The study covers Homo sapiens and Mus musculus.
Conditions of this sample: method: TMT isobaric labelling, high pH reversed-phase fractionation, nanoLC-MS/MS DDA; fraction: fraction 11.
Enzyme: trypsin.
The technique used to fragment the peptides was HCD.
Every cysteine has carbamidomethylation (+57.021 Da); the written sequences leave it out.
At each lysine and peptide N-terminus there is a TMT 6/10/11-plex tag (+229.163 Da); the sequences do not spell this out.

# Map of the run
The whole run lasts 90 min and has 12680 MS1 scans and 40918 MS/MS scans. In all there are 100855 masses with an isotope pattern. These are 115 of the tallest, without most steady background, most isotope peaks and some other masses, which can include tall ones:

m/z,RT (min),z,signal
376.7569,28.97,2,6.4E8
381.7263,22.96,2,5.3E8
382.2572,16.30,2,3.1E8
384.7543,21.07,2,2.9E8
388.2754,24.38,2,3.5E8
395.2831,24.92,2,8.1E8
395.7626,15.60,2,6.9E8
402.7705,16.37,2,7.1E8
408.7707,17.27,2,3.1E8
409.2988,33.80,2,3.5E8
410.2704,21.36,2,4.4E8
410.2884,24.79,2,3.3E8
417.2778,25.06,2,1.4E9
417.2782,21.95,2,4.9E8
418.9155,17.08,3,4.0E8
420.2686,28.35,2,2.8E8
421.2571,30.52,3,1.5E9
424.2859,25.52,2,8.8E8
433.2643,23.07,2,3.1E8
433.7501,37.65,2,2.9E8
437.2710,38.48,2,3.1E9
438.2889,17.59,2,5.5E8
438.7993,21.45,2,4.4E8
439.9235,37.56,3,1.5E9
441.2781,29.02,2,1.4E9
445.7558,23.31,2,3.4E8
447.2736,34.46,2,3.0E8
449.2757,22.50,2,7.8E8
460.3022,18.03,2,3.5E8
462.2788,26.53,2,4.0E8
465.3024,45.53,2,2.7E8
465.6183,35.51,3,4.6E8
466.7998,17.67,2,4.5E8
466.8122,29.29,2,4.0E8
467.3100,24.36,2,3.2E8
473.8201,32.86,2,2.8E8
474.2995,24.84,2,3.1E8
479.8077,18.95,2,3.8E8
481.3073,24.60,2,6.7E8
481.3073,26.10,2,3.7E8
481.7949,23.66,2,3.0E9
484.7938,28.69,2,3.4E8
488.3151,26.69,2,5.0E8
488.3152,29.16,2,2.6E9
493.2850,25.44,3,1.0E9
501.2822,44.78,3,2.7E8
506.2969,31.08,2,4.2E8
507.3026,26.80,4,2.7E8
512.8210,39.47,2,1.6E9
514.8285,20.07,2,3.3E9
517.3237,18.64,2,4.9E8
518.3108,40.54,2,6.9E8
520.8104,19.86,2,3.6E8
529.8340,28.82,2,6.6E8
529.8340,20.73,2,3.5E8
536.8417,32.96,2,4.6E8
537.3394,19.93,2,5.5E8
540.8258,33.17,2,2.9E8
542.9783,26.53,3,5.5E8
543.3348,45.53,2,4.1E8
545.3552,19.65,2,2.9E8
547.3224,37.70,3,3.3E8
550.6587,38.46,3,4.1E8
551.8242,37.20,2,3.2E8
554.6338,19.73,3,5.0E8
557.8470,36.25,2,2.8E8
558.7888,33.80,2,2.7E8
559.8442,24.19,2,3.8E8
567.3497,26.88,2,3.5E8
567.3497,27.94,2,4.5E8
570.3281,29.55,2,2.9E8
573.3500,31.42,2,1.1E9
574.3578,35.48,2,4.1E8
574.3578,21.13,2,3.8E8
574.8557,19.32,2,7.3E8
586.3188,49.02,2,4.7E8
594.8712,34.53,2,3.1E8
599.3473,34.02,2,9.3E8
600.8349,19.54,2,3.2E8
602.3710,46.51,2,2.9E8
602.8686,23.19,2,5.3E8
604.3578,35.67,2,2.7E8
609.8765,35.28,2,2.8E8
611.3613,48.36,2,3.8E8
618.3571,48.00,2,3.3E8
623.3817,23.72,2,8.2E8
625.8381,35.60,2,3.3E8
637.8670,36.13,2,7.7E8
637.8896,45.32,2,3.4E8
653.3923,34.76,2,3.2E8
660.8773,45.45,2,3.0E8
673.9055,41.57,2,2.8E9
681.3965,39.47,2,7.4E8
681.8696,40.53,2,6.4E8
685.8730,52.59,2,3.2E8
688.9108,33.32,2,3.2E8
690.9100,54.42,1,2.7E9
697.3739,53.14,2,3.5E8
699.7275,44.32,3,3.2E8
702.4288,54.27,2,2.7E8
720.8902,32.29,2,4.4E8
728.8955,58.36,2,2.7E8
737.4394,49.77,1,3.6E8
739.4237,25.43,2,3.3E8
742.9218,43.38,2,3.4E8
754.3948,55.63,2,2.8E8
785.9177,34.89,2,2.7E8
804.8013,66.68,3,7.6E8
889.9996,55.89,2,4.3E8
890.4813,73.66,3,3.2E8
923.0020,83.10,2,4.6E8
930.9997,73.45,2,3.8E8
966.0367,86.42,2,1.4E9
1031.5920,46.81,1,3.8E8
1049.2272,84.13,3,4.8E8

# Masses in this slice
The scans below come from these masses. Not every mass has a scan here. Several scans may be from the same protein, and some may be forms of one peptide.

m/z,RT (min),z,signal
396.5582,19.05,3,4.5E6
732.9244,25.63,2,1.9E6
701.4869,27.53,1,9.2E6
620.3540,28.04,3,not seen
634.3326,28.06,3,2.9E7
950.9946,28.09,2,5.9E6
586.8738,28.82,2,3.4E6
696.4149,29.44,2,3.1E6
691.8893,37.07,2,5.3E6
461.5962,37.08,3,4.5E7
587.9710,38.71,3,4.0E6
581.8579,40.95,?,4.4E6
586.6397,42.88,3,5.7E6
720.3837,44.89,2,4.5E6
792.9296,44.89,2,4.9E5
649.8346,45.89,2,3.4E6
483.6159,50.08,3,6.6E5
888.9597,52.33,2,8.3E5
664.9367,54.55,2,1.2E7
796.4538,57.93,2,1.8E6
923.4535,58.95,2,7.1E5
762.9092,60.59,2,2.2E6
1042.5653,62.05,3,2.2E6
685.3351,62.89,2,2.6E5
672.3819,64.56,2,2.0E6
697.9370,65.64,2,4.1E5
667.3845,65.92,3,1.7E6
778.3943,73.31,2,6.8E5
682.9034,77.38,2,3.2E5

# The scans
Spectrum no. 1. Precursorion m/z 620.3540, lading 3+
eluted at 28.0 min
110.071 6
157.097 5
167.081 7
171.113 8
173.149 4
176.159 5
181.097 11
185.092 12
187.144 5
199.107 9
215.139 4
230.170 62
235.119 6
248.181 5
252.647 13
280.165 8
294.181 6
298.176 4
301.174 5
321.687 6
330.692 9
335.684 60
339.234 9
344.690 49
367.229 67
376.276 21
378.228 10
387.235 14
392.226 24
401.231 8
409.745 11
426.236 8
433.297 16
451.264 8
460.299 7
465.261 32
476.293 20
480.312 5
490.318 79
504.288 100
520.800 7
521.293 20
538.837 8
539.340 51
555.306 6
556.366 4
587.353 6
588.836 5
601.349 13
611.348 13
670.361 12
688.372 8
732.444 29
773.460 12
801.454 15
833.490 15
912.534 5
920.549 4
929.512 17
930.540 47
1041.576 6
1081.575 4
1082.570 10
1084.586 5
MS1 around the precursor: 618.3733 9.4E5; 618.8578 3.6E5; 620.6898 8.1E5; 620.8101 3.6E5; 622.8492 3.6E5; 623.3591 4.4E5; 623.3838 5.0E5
Best match: HHPSIQPTLEGGK, confident
Identified fragments:
110.071,Imm-H
157.097,PS-CO internal
167.081,PS-H2O internal
171.113,PT-CO internal
181.097,PT-H2O internal
185.092,PS internal
187.144,TL-CO internal
199.107,PT internal
215.139,TL internal
230.170,intact tag
235.119,HP internal
252.647,b2++
280.165,PSI-H2O internal
298.176,PSI internal
301.174,b3++
335.684,b4-H2O++
339.234,a1+
344.690,b4++
367.229,b1+
376.276,y1+
392.226,b5-H2O++
401.231,b5++
426.236,PSIQ internal
433.297,y2+
465.261,b6++
476.293,a2+
490.318,y3+
504.288,b2+
520.800,y8-H2O++
521.293,y8-NH3++
555.306,b8-H2O++
601.349,y4-H2O+
670.361,b4-H2O+
688.372,b4+
732.444,y5+
773.460,a5+
801.454,b5+
833.490,y6+
912.534,y7-H2O+
929.512,b6+
930.540,y7+
1041.576,y8-NH3+

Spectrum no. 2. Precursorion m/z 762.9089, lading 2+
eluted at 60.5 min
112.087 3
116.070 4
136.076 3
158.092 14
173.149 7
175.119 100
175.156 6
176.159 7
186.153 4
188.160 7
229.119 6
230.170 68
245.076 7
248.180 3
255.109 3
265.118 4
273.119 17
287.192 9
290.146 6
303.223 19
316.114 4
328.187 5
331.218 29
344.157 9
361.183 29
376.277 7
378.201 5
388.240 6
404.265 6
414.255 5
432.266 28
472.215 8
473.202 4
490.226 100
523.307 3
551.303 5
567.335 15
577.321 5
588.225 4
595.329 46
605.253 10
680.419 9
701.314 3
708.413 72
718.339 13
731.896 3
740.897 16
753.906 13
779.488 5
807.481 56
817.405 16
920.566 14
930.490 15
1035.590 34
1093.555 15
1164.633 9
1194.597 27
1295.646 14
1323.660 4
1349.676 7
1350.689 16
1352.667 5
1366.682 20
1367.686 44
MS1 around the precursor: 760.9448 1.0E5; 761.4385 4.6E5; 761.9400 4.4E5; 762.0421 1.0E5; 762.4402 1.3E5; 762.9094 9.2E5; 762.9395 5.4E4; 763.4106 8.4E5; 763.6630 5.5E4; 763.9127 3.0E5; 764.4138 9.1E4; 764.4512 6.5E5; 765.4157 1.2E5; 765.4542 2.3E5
Best match: TTYLVLDEADR, confident
Identified fragments:
112.087,Imm-R-NH3
136.076,Imm-Y
158.092,y1-NH3+
175.119,y1+
229.119,LD internal
230.170,intact tag
245.076,DE internal
265.118,TY internal
273.119,y2-NH3+
290.146,y2+
303.223,a1+
316.114,DEA internal
328.187,VLD internal
331.218,b1+
344.157,y3-NH3+
361.183,y3+
378.201,TYL internal
414.255,b2-H2O+
432.266,b2+
472.215,y4-H2O+
473.202,y4-NH3+
490.226,y4+
567.335,a3+
577.321,b3-H2O+
588.225,y5-NH3+
595.329,b3+
605.253,y5+
680.419,a4+
701.314,y6-NH3+
708.413,b4+
718.339,y6+
753.906,precursor-H2O++
779.488,a5+
807.481,b5+
817.405,y7+
920.566,b6+
930.490,y8+
1035.590,b7+
1093.555,y9+
1164.633,b8+
1194.597,y10+
1350.689,b10+

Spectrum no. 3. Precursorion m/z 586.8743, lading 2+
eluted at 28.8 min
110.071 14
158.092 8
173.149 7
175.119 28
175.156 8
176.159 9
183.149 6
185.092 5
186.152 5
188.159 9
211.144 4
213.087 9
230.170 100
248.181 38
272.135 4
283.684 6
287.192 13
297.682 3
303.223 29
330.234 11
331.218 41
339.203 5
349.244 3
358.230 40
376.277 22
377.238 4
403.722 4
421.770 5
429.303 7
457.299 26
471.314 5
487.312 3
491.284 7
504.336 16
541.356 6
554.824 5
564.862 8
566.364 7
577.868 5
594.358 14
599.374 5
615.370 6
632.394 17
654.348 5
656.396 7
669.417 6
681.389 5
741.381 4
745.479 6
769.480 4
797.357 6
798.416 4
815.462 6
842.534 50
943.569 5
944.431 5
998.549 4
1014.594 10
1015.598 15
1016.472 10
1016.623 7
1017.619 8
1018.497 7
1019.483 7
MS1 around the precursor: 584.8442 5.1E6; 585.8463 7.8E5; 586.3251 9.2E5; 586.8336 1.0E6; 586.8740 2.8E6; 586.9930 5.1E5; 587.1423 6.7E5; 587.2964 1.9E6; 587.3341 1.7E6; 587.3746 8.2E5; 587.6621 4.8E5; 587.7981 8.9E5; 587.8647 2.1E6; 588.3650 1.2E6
Best match: TPLAGQK, possible / TLPAGQK, unlikely
The peaks leave doubt about the order of one residue pair.
Identified fragments under the best match:
230.170,intact tag
303.223,a1+
331.218,b1+
339.203,PLAG internal
376.277,y1+
421.770,y6++
487.312,y2-NH3+
504.336,y2+
541.356,b3+
577.868,precursor-H2O++
615.370,y4-NH3+
632.394,y4+
669.417,b5+
745.479,y5+
842.534,y6+

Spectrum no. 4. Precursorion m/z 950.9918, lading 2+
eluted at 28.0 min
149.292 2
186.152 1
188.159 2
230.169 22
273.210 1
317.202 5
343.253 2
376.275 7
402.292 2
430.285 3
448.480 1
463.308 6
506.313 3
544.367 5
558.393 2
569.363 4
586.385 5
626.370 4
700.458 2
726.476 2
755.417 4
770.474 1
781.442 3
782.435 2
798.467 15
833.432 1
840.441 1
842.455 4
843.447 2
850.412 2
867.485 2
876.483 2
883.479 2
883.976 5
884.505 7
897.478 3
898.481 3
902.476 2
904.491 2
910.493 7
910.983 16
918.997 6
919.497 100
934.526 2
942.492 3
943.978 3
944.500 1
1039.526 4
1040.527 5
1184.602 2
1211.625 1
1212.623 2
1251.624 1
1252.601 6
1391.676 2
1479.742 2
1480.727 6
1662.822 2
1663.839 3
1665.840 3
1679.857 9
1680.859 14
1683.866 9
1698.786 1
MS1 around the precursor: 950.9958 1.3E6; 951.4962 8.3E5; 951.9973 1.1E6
Best match: SIRPDNM(ox)SEYSK, confident
Identified fragments:
230.169,intact tag
317.202,b1+
376.275,y1+
402.292,a2+
430.285,b2+
463.308,y2+
558.393,a3+
569.363,b3-NH3+
586.385,b3+
626.370,y3+
755.417,y4+
770.474,a5+
781.442,b5-NH3+
798.467,b5+
918.997,precursor-CH4SO++
1039.526,y7-CH4SO+
1040.527,y7-CH4SO+ iso1
1211.625,b9-CH4SO+
1212.623,b9-CH4SO+ iso1

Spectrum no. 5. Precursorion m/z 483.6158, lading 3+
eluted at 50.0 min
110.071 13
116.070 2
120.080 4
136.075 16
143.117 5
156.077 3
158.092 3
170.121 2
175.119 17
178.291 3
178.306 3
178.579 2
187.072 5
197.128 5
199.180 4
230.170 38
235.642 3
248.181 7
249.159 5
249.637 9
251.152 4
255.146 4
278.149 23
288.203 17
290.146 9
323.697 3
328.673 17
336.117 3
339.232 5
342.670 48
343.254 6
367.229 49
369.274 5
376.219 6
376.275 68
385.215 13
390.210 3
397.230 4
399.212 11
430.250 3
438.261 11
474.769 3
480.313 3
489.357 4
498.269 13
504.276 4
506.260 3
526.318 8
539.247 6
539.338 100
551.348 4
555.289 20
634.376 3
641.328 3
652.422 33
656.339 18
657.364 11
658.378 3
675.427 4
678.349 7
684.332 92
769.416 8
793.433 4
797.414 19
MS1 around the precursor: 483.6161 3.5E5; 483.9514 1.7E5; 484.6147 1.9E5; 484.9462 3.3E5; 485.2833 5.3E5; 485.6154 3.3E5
Best match: HMGEILYK, confident
Identified fragments:
110.071,Imm-H
136.075,Imm-Y
187.072,GE internal
230.170,intact tag
249.637,b2++
278.149,b3++
339.232,a1+
342.670,b4++
367.229,b1+
376.275,y1+
390.210,b5-H2O++
399.212,b5++
498.269,b2+
539.338,y2+
555.289,b3+
652.422,y3+
656.339,a4+
684.332,b4+
769.416,a5+
797.414,b5+

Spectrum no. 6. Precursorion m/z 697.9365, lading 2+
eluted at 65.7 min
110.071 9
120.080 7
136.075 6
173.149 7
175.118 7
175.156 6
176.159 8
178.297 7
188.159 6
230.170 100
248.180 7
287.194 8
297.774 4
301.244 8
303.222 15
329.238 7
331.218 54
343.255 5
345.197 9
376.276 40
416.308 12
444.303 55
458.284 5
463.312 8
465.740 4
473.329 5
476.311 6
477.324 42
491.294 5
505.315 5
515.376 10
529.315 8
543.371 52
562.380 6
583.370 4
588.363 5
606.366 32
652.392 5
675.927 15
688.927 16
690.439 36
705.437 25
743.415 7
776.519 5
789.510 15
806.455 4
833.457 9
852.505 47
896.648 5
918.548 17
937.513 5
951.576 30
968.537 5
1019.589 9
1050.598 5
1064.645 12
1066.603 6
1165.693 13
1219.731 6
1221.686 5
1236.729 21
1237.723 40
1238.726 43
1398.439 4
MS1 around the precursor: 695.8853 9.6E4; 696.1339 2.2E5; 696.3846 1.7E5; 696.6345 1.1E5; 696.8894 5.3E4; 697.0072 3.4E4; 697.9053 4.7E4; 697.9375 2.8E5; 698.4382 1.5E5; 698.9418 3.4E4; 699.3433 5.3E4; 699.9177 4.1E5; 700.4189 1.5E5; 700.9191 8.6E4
Best match: TIVFVETK, likely / TLVFVETK, unlikely
Leucine and isoleucine cannot be told apart here.
Identified fragments under the best match:
120.080,Imm-F
230.170,intact tag
303.222,a1+
331.218,b1+
376.276,y1+
416.308,a2+
444.303,b2+
477.324,y2+
515.376,a3+
543.371,b3+
606.366,y3+
688.927,precursor-H2O++
690.439,b4+
705.437,y4+
789.510,b5+
852.505,y5+
918.548,b6+
951.576,y6+
1019.589,b7+

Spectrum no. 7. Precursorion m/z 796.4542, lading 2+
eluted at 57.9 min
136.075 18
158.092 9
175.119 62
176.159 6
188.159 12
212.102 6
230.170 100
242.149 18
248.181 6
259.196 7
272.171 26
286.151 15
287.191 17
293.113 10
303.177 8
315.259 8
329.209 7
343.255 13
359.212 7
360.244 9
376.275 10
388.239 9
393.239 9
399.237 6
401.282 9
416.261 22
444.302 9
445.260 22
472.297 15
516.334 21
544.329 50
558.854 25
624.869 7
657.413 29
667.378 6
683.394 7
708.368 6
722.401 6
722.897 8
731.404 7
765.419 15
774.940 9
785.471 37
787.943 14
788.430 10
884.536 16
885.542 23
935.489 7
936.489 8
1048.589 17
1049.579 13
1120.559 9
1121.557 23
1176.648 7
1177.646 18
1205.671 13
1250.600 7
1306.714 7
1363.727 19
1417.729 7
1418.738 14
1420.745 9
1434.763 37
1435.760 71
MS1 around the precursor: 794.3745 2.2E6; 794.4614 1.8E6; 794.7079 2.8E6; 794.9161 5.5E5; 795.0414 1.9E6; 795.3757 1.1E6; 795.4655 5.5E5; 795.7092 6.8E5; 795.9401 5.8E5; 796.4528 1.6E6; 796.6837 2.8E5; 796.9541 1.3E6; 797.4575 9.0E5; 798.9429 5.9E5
Best match: GTGVIQVYEIQR, confident
Identified fragments:
136.075,Imm-Y
158.092,y1-NH3+
175.119,y1+
230.170,intact tag
259.196,a1+
286.151,y2-NH3+
287.191,b1+
303.177,y2+
360.244,a2+
388.239,b2+
399.237,y3-NH3+
416.261,y3+
445.260,b3+
516.334,a4+
544.329,b4+
657.413,b5+
708.368,y5+
785.471,b6+
787.943,precursor-NH3++
884.536,b7+
935.489,y7+
936.489,y7+ iso1
1176.648,b9+

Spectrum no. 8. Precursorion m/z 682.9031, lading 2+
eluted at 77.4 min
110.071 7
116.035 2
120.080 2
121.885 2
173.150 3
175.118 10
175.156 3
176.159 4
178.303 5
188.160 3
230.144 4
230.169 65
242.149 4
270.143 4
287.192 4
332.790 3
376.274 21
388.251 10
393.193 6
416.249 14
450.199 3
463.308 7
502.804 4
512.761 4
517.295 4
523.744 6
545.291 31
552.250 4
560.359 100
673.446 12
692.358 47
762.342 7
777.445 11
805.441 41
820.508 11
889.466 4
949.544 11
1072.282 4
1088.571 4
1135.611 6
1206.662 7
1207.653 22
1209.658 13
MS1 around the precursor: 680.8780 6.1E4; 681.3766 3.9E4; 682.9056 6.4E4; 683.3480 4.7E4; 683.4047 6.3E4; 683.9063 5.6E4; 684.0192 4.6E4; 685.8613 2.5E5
Best match: WEFIPSK, confident
Identified fragments:
120.080,Imm-F
230.169,intact tag
376.274,y1+
388.251,a1+
416.249,b1+
463.308,y2+
517.295,a2+
545.291,b2+
560.359,y3+
673.446,y4+
692.358,b3+
777.445,a4+
805.441,b4+
820.508,y5+
949.544,y6+

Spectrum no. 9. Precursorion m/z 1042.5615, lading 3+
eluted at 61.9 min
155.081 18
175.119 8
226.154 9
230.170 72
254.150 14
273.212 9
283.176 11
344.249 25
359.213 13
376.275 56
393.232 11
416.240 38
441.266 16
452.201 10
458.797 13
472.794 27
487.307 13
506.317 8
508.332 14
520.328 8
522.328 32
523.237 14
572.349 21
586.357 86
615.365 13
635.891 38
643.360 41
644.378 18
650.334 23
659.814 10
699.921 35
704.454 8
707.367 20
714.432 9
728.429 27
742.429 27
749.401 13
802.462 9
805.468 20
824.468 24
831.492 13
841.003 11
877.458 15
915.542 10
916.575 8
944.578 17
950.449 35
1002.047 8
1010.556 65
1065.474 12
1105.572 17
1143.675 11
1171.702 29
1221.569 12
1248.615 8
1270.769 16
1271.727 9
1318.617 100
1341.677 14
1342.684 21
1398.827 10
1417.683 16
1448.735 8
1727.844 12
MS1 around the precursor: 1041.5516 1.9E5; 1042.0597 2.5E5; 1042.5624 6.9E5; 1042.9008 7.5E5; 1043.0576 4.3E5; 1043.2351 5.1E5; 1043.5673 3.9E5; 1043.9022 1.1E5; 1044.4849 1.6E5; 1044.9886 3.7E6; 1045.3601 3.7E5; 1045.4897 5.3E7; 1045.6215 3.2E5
Best match: DKELVQVQGPGVVPGVDNESASSSIR, confident
Identified fragments:
155.081,GP internal
175.119,y1+
230.170,intact tag
254.150,PGV internal
472.794,b4++
487.307,KE internal
522.328,b5++
586.357,b6++
635.891,b7++
659.814,y13++
699.921,b8++
707.367,y7+
728.429,b9++
805.468,b11++
831.492,b3+
944.578,b4+
950.449,y9+
1065.474,y10+
1171.702,b6+
1221.569,y12+
1270.769,b7+
1318.617,y13+
1398.827,b8+
1417.683,y14+
1727.844,y18+

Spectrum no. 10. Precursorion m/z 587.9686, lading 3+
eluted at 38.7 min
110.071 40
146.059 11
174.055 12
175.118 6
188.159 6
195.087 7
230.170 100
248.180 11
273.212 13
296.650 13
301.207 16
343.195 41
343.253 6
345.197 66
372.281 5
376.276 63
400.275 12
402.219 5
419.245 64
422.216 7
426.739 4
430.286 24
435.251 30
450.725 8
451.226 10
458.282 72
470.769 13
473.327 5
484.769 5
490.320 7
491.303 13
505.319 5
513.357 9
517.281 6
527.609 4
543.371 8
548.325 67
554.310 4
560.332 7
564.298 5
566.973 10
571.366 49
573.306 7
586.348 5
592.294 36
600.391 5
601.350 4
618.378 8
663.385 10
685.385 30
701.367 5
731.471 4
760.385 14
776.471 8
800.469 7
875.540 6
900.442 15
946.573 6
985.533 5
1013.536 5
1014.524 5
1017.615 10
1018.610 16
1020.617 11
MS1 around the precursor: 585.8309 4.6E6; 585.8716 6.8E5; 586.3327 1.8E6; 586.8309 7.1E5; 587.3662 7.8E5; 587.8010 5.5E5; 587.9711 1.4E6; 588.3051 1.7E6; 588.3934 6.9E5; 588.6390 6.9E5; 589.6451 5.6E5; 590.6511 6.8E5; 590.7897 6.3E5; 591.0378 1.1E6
Best match: DGW(kyn)PAM(ox)GIHGDK, probable
Identified fragments:
110.071,Imm-H
195.087,HG internal
230.170,intact tag
343.195,y4++
345.197,b1+
376.276,y1+
402.219,b2+
419.245,y6-H2O++
491.303,y2+
548.325,y3+
564.298,a3+
592.294,b3+
685.385,y4+
760.385,b5+
900.442,b7-CH4SO+

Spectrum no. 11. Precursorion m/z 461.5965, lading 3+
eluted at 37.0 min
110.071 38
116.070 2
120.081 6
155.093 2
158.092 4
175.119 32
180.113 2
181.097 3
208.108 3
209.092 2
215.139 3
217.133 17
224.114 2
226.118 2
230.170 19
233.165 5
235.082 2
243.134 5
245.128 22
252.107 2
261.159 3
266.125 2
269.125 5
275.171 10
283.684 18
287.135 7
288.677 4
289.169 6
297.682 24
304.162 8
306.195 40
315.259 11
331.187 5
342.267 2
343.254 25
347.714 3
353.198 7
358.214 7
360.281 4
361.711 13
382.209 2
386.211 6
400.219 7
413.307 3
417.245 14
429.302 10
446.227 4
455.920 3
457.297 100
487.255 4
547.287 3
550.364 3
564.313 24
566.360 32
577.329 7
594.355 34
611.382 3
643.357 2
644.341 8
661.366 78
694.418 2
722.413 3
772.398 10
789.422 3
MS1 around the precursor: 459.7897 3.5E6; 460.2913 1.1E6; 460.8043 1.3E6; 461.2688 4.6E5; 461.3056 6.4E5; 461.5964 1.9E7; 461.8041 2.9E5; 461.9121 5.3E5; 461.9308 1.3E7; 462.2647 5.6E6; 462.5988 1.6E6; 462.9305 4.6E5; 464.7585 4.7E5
Best match: INHQPFLER, confident
Identified fragments:
110.071,Imm-H
120.081,Imm-F
158.092,y1-NH3+
175.119,y1+
215.139,LE-CO internal
217.133,PF-CO internal
224.114,NH-CO internal
226.118,QP internal
230.170,intact tag
233.165,FL-CO internal
243.134,LE internal
245.128,PF internal
252.107,NH internal
261.159,FL internal
266.125,HQ internal
287.135,y2-NH3+
288.677,b3-H2O++
289.169,b3-NH3++
297.682,b3++
304.162,y2+
315.259,a1+
331.187,y5++
343.254,b1+
353.198,b4-NH3++
358.214,PFL internal
361.711,b4++
386.211,y6-H2O++
400.219,y3-NH3+
417.245,y3+
429.302,a2+
455.920,precursor-NH3+++
457.297,b2+
487.255,PFLE internal
547.287,y4-NH3+
564.313,y4+
566.360,a3+
577.329,b3-NH3+
594.355,b3+
643.357,y5-H2O+
644.341,y5-NH3+
661.366,y5+
694.418,a4+
722.413,b4+
772.398,y6-NH3+
789.422,y6+

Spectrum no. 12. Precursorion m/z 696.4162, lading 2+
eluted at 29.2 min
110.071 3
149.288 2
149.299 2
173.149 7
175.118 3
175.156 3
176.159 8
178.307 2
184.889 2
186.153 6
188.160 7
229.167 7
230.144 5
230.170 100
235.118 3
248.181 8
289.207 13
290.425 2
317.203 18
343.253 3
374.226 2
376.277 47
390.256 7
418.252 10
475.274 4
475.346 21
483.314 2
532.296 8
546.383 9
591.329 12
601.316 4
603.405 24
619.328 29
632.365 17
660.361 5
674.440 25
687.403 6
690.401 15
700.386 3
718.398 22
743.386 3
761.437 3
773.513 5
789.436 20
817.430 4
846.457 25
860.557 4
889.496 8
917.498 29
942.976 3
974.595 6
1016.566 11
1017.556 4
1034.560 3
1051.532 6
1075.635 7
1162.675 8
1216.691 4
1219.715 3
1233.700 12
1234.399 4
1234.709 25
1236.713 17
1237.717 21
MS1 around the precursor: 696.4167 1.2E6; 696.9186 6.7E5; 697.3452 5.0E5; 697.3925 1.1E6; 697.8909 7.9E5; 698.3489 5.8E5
Best match: STGGSVAGAVK, confident
Identified fragments:
230.170,intact tag
289.207,a1+
317.203,b1+
376.277,y1+
390.256,a2+
418.252,b2+
475.274,b3+
475.346,y2+
532.296,b4+
546.383,y3+
591.329,a5+
601.316,b5-H2O+
603.405,y4+
619.328,b5+
674.440,y5+
690.401,a6+
700.386,b6-H2O+
718.398,b6+
761.437,a7+
773.513,y6+
789.436,b7+
846.457,b8+
889.496,a9+
917.498,b9+
974.595,y9+
1016.566,b10+
1075.635,y10+

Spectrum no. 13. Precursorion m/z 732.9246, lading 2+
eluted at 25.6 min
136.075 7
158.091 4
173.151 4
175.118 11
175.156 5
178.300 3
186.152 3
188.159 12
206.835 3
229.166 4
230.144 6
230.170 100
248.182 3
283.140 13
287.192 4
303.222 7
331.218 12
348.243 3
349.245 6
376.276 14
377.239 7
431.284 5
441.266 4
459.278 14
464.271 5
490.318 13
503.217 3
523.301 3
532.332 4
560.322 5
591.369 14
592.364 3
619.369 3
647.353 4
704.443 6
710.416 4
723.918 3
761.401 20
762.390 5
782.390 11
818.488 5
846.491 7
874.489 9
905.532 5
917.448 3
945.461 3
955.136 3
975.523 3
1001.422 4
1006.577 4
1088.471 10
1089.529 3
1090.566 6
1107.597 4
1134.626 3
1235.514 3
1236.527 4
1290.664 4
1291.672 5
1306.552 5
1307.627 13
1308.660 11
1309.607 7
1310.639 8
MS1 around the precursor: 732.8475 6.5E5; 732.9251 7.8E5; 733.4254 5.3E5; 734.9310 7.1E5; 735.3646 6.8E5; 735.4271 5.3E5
Best match: TQTSNITNK, confident
Identified fragments:
230.170,intact tag
303.222,a1+
331.218,b1+
376.276,y1+
431.284,a2+
441.266,b2-H2O+
459.278,b2+
490.318,y2+
532.332,a3+
560.322,b3+
591.369,y3+
647.353,b4+
704.443,y4+
723.918,precursor-H2O++
761.401,b5+
818.488,y5+
846.491,a6+
874.489,b6+
905.532,y6+
975.523,b7+
1006.577,y7+
1134.626,y8+

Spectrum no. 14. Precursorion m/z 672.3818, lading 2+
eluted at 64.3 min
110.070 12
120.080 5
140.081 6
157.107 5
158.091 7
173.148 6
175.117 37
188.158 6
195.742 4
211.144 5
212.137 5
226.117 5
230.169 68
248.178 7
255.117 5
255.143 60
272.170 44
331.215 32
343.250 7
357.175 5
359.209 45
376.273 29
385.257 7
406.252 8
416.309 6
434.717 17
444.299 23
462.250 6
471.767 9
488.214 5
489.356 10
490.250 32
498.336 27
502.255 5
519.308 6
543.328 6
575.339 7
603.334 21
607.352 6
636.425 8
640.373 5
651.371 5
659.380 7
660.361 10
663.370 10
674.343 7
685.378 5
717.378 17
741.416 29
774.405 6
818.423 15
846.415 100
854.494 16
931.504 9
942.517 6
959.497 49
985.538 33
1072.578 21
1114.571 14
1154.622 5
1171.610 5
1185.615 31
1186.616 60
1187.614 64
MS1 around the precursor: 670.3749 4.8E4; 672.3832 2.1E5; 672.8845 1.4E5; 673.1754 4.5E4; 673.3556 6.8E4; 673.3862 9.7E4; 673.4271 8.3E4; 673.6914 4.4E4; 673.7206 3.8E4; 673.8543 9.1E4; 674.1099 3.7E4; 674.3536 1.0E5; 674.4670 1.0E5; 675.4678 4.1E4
Best match: EMLGGEIIPR, confident
Identified fragments:
157.107,y1-H2O+
158.091,y1-NH3+
175.117,y1+
211.144,IP internal
230.169,intact tag
255.143,y2-NH3+
272.170,y2+
331.215,a1+
357.175,LGGE internal
359.209,b1+
385.257,y3+
462.250,a2+
490.250,b2+
498.336,y4+
575.339,a3+
603.334,b3+
660.361,b4+
663.370,precursor-H2O++
717.378,b5+
741.416,y7+
818.423,a6+
846.415,b6+
854.494,y8+
931.504,a7+
959.497,b7+
985.538,y9+
1072.578,b8+

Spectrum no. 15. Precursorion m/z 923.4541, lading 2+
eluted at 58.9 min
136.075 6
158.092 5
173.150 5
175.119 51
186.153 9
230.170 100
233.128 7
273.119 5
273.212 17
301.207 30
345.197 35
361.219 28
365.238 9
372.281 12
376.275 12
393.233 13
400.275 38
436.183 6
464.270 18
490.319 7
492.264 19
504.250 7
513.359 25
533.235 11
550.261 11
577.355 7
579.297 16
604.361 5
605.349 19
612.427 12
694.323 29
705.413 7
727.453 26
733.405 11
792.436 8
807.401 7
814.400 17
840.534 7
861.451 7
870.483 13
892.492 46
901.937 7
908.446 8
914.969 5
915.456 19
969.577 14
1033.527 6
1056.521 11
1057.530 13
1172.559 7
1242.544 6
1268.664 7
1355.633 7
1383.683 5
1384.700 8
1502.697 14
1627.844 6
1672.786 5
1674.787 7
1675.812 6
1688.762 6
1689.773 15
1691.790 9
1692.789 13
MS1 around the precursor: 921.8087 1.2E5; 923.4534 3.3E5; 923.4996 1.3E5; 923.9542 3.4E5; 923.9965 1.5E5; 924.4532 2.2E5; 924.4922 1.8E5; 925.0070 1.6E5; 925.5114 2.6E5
Best match: DFLQQNGYTPYDR, confident
Identified fragments:
136.075,Imm-Y
158.092,y1-NH3+
175.119,y1+
230.170,intact tag
273.119,y2-NH3+
345.197,b1+
436.183,y3-NH3+
464.270,a2+
492.264,b2+
533.235,y4-NH3+
550.261,y4+
577.355,a3+
605.349,b3+
705.413,a4+
733.405,b4+

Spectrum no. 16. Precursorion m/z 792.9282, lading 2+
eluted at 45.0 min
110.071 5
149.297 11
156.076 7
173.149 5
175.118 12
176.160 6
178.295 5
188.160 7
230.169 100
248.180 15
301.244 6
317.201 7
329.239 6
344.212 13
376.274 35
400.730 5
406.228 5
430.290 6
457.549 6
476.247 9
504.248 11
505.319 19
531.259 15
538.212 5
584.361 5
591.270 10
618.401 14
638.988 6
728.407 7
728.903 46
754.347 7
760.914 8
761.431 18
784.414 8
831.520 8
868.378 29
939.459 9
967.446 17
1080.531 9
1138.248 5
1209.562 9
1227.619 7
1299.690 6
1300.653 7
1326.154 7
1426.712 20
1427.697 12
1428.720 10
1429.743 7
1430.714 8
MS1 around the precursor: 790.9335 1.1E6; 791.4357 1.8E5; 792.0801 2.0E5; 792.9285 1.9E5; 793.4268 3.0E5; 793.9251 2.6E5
Best match: NCSYNVIEK, confident
Identified fragments:
230.169,intact tag
344.212,b1+
376.274,y1+
476.247,a2+
504.248,b2+
505.319,y2+
591.270,b3+
618.401,y3+
754.347,b4+
784.414,precursor-NH3++
831.520,y5+
868.378,b5+
967.446,b6+
1080.531,b7+
1209.562,b8+

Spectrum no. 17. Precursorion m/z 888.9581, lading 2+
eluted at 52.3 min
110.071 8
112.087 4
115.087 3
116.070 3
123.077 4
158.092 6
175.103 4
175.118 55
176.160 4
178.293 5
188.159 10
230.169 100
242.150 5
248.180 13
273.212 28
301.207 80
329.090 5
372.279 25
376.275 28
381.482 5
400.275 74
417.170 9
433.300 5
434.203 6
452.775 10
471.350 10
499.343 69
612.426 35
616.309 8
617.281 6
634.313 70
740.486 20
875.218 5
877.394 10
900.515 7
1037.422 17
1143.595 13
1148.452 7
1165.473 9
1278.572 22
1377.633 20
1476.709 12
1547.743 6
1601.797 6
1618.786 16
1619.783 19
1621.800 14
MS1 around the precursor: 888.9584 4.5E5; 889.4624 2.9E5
Best match: AVVLQCGADSLSGDR, confident
Identified fragments:
112.087,Imm-R-NH3
158.092,y1-NH3+
175.118,y1+
230.169,intact tag
242.150,LQ internal
273.212,a1+
301.207,b1+
372.279,a2+
400.275,b2+
417.170,y4-NH3+
434.203,y4+
471.350,a3+
499.343,b3+
612.426,b4+
616.309,y6-H2O+
634.313,y6+
740.486,b5+
877.394,y9+
900.515,b6+
1037.422,y10+
1143.595,b9+
1148.452,y11-NH3+
1278.572,y12+
1377.633,y13+
1476.709,y14+

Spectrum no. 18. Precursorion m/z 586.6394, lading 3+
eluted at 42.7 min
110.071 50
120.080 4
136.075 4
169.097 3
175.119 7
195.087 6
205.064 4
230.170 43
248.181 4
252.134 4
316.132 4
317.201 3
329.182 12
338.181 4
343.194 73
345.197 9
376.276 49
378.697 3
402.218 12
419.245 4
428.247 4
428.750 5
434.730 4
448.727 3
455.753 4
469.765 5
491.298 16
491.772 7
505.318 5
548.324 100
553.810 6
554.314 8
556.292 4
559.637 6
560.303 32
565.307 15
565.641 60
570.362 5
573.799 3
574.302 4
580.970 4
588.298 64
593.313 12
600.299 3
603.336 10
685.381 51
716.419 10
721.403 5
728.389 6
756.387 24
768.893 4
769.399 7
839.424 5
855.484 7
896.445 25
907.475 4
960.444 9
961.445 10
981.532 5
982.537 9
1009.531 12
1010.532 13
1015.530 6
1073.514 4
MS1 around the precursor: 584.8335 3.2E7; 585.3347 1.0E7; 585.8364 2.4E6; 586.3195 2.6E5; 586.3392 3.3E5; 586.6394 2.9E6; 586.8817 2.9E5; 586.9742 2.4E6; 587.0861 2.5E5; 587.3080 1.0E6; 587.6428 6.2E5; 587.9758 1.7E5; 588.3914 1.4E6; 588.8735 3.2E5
Relative to scan 10, this peptide measures about 3.99 Da lighter. Recurring here: that scan's b1+, b2+, y1+, y2+, y3+, y4+ and y4++. Shifted by that mass: scan 10's b3+ to 588.298, b5+ to 756.387.
Best match: DGWPAM(ox)GIHGDK, confident
Identified fragments:
110.071,Imm-H
169.097,PA internal
195.087,HG internal
205.064,M(ox)G internal
230.170,intact tag
316.132,PAM(ox) internal
317.201,a1+
343.194,y4++
345.197,b1+
376.276,y1+
402.218,b2+
419.245,y6-H2O++
428.247,y6++
491.298,y2+
548.324,y3+
560.303,a3+
565.307,precursor-CH4SO+++
588.298,b3+
685.381,y4+
728.389,a5+
756.387,b5+
839.424,b6-CH4SO+
855.484,y6+
896.445,b7-CH4SO+
960.444,b7+
961.445,b7+ iso1
1009.531,b8-CH4SO+
1010.532,b8-CH4SO+ iso1

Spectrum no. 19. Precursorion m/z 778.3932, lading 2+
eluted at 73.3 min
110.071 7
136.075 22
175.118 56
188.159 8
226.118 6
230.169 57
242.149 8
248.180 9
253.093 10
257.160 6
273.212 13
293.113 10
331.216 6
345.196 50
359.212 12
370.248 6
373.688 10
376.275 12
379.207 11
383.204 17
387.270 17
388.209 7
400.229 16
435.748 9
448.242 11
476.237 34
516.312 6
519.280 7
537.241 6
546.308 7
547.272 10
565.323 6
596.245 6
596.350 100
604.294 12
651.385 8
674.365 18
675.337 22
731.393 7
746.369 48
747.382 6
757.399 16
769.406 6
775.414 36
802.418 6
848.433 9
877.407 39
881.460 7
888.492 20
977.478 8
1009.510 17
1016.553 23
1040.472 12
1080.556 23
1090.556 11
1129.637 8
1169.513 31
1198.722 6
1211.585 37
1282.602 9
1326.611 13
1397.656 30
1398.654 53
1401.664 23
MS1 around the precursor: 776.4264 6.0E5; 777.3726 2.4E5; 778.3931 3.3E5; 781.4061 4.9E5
Best match: DMAGAAMYELVR, confident
Identified fragments:
136.075,Imm-Y
175.118,y1+
230.169,intact tag
257.160,y2-NH3+
293.113,YE internal
345.196,b1+
370.248,y3-NH3+
387.270,y3+
448.242,a2+
476.237,b2+
516.312,y4+
519.280,a3+
547.272,b3+
604.294,b4+
675.337,b5+
746.369,b6+
877.407,b7+
881.460,y7+
1009.510,y9+
1040.472,b8+
1080.556,y10+
1169.513,b9+
1211.585,y11+
1282.602,b10+

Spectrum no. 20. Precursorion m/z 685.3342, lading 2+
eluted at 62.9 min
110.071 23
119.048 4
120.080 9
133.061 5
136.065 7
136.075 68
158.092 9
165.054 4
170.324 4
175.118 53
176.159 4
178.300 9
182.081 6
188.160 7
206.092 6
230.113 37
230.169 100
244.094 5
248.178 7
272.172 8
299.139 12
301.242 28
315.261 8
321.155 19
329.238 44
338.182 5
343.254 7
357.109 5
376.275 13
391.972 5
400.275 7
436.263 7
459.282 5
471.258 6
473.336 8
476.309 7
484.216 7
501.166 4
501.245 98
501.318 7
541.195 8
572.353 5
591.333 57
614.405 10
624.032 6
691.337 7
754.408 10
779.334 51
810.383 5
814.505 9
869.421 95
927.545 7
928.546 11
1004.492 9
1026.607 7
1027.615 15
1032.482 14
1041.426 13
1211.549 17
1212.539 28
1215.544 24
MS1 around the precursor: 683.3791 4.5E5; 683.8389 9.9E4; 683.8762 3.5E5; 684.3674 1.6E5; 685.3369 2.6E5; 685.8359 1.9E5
Best match: VFDYDYYR, confident
Identified fragments:
120.080,Imm-F
136.075,Imm-Y
158.092,y1-NH3+
175.118,y1+
230.169,intact tag
301.242,a1+
321.155,y2-NH3+
329.238,b1+
338.182,y2+
476.309,b2+
484.216,y3-NH3+
501.245,y3+
541.195,FDYD internal
591.333,b3+
779.334,y5+
869.421,b5+
1004.492,a6+
1032.482,b6+
1041.426,y7+

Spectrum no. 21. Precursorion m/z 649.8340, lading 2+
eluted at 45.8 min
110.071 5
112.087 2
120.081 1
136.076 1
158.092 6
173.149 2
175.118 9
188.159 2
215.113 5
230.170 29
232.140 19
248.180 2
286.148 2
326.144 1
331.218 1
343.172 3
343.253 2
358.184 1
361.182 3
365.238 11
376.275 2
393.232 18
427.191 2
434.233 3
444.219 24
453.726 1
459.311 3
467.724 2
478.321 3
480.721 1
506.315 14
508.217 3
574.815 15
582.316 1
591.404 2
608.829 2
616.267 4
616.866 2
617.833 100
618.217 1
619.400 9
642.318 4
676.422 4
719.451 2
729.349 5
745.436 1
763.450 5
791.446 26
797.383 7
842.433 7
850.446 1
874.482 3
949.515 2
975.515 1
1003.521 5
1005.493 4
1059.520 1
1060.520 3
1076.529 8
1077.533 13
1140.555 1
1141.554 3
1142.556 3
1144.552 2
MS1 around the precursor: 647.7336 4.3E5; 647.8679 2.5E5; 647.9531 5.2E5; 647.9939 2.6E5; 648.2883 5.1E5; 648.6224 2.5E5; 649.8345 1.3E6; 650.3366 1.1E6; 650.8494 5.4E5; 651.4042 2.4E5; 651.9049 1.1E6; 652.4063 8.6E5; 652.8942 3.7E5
Best match: YLLGDM(ox)EGR, confident
Identified fragments:
112.087,Imm-R-NH3
136.076,Imm-Y
158.092,y1-NH3+
175.118,y1+
215.113,y2-NH3+
230.170,intact tag
232.140,y2+
343.172,y3-H2O+
361.182,y3+
365.238,a1+
393.232,b1+
444.219,y4-CH4SO+
478.321,a2+
506.315,b2+
508.217,y4+
591.404,a3+
616.267,y6-CH4SO+
617.833,precursor-CH4SO++
619.400,b3+
676.422,b4+
729.349,y7-CH4SO+
763.450,a5+
791.446,b5+
842.433,y8-CH4SO+
874.482,b6-CH4SO+
1003.521,b7-CH4SO+

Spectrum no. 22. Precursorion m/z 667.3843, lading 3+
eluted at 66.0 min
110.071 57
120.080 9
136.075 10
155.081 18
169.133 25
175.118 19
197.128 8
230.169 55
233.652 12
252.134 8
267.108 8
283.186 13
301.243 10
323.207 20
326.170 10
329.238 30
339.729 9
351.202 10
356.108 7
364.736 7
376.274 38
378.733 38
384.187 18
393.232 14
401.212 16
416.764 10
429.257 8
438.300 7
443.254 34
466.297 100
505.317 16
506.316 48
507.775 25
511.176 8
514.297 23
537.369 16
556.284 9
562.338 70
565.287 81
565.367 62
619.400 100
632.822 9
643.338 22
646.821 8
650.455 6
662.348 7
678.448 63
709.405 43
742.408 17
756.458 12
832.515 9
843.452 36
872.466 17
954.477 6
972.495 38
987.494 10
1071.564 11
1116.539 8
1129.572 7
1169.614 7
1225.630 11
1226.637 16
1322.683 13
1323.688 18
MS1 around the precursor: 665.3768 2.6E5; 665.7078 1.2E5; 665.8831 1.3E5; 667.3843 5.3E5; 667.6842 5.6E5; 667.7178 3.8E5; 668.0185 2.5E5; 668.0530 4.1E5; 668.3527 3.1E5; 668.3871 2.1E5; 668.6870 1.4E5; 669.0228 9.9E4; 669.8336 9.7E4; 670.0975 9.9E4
Best match: VHVLPGPVETVELPER, confident
Identified fragments:
110.071,Imm-H
155.081,PG internal
169.133,PV-CO internal
175.118,y1+
197.128,PV internal
230.169,intact tag
233.652,b2++
252.134,PGP internal
283.186,b3++
301.243,a1+
326.170,PVE internal
329.238,b1+
339.729,b4++
351.202,PGPV internal
384.187,y3-NH3+
401.212,y3+
416.764,b6++
438.300,a2+
466.297,b2+
514.297,y4+
537.369,a3+
565.367,b3+
643.338,y5+
650.455,a4+
678.448,b4+
742.408,y6+
832.515,b6+
843.452,y7+
954.477,y8-H2O+
972.495,y8+
1071.564,y9+
1225.630,y11+
1226.637,y11+ iso1
1322.683,y12+
1323.688,y12+ iso1
Likely also present: YLLHEEDYFGEK (3+), giving y1+ 376.274, y2+ 505.317, b2+ 506.316, y3+ 562.338, b3+ 619.400, y4+ 709.405, b4+ 756.458, y5+ 872.466, y6+ 987.494, y7+ 1116.539, b7+ 1129.572

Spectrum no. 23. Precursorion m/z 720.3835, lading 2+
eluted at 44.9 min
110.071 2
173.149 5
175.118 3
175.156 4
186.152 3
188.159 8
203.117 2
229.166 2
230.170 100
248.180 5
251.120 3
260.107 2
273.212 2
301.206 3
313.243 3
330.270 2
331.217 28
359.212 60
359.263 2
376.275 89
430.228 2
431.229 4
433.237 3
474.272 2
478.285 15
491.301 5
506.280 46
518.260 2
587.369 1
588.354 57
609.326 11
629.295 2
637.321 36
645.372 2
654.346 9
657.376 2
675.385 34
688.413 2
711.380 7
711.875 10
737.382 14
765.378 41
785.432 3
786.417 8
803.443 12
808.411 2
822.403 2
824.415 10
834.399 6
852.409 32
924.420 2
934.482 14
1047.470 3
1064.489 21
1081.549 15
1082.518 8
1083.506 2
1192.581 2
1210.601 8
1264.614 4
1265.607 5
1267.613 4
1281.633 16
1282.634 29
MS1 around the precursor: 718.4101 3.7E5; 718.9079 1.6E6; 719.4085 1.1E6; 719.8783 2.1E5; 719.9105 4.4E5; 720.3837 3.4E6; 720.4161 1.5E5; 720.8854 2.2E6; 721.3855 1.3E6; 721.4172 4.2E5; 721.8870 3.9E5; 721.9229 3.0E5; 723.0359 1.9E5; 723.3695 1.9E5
Best match: EFMQSPDK, confident
Identified fragments:
230.170,intact tag
260.107,MQ internal
331.217,a1+
359.212,b1+
376.275,y1+
474.272,y2-NH3+
478.285,a2+
491.301,y2+
506.280,b2+
588.354,y3+
609.326,a3+
637.321,b3+
657.376,y4-H2O+
675.385,y4+
711.380,precursor-H2O++
711.875,precursor-NH3++
737.382,a4+
765.378,b4+
785.432,y5-H2O+
786.417,y5-NH3+
803.443,y5+
824.415,a5+
834.399,b5-H2O+
852.409,b5+
934.482,y6+
1047.470,b7-NH3+
1064.489,b7+
1081.549,y7+

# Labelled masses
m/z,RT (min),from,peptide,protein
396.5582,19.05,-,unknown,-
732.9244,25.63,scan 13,TQTSNITNK,Ralyl
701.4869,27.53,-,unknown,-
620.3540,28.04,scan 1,HHPSIQPTLEGGK,Etfdh
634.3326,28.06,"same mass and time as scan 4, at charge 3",SIRPDNM(ox)SEYSK,Hdac2 (or a close relative)
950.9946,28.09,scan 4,SIRPDNM(ox)SEYSK,Hdac2 (or a close relative)
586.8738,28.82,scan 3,TPLAGQK (uncertain),-
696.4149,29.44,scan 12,STGGSVAGAVK,Hdac2
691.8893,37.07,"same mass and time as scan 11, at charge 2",INHQPFLER,Ddx5
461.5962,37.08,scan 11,INHQPFLER,Ddx5
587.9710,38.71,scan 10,DGW(kyn)PAM(ox)GIHGDK,Ddx5
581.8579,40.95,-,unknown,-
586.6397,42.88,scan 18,DGWPAM(ox)GIHGDK,Ddx5
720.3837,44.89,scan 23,EFMQSPDK,Pacc1
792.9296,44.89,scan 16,NCSYNVIEK,Fbxo30
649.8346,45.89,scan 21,YLLGDM(ox)EGR,Ddb1
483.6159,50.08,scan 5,HMGEILYK,Atp6v1a
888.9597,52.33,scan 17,AVVLQCGADSLSGDR,Hdac2
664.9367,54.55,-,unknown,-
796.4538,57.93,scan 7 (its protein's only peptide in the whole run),GTGVIQVYEIQR,Dnaaf10 (rests on one peptide)
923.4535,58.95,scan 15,DFLQQNGYTPYDR,Atp6v1a
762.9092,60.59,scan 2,TTYLVLDEADR,Ddx5
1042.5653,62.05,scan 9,DKELVQVQGPGVVPGVDNESASSSIR,Pacc1
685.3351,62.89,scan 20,VFDYDYYR,Ralyl
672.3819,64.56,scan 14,EMLGGEIIPR,Ddb1
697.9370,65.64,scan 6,TIVFVETK (I or L uncertain),Ddx5 (or a close relative)
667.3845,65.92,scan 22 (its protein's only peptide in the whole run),VHVLPGPVETVELPER,Prmt6 (rests on one peptide)
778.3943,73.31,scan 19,DMAGAAMYELVR,Atp6v1a
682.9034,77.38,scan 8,WEFIPSK,Atp6v1a

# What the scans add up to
- Scans 2, 6, 10, 11 and 18: 4 peptides of Probable ATP-dependent RNA helicase DDX5 (Ddx5, Q61656). These scans cover residues 156-164, 242-252, 344-351 and 364-375 of its 614 residues. 1 of the peptides could also come from a close relative.
- Scans 4, 12 and 17: 3 peptides of Histone deacetylase 2 (Hdac2, P70288). These scans cover residues 79-90, 114-124 and 257-271 of its 488 residues. 1 of the peptides could also come from a close relative.
- Scans 5, 8, 15 and 19: 4 peptides of V-type proton ATPase catalytic subunit A (Atp6v1a, P50516). These scans cover residues 33-44, 133-139, 518-530 and 573-580 of its 617 residues.
- Scans 9 and 23: 2 peptides of Proton-activated chloride channel (Pacc1, Q9D771). These scans cover residues 31-56 and 209-216 of its 350 residues.
- Scans 13 and 20: 2 peptides of RNA-binding Raly-like protein (Ralyl, Q8BTF8). These scans cover residues 5-13 and 125-132 of its 293 residues.
- Scans 14 and 21: 2 peptides of DNA damage-binding protein 1 (Ddb1, Q3U1J4). These scans cover residues 271-279 and 580-589 of its 1140 residues.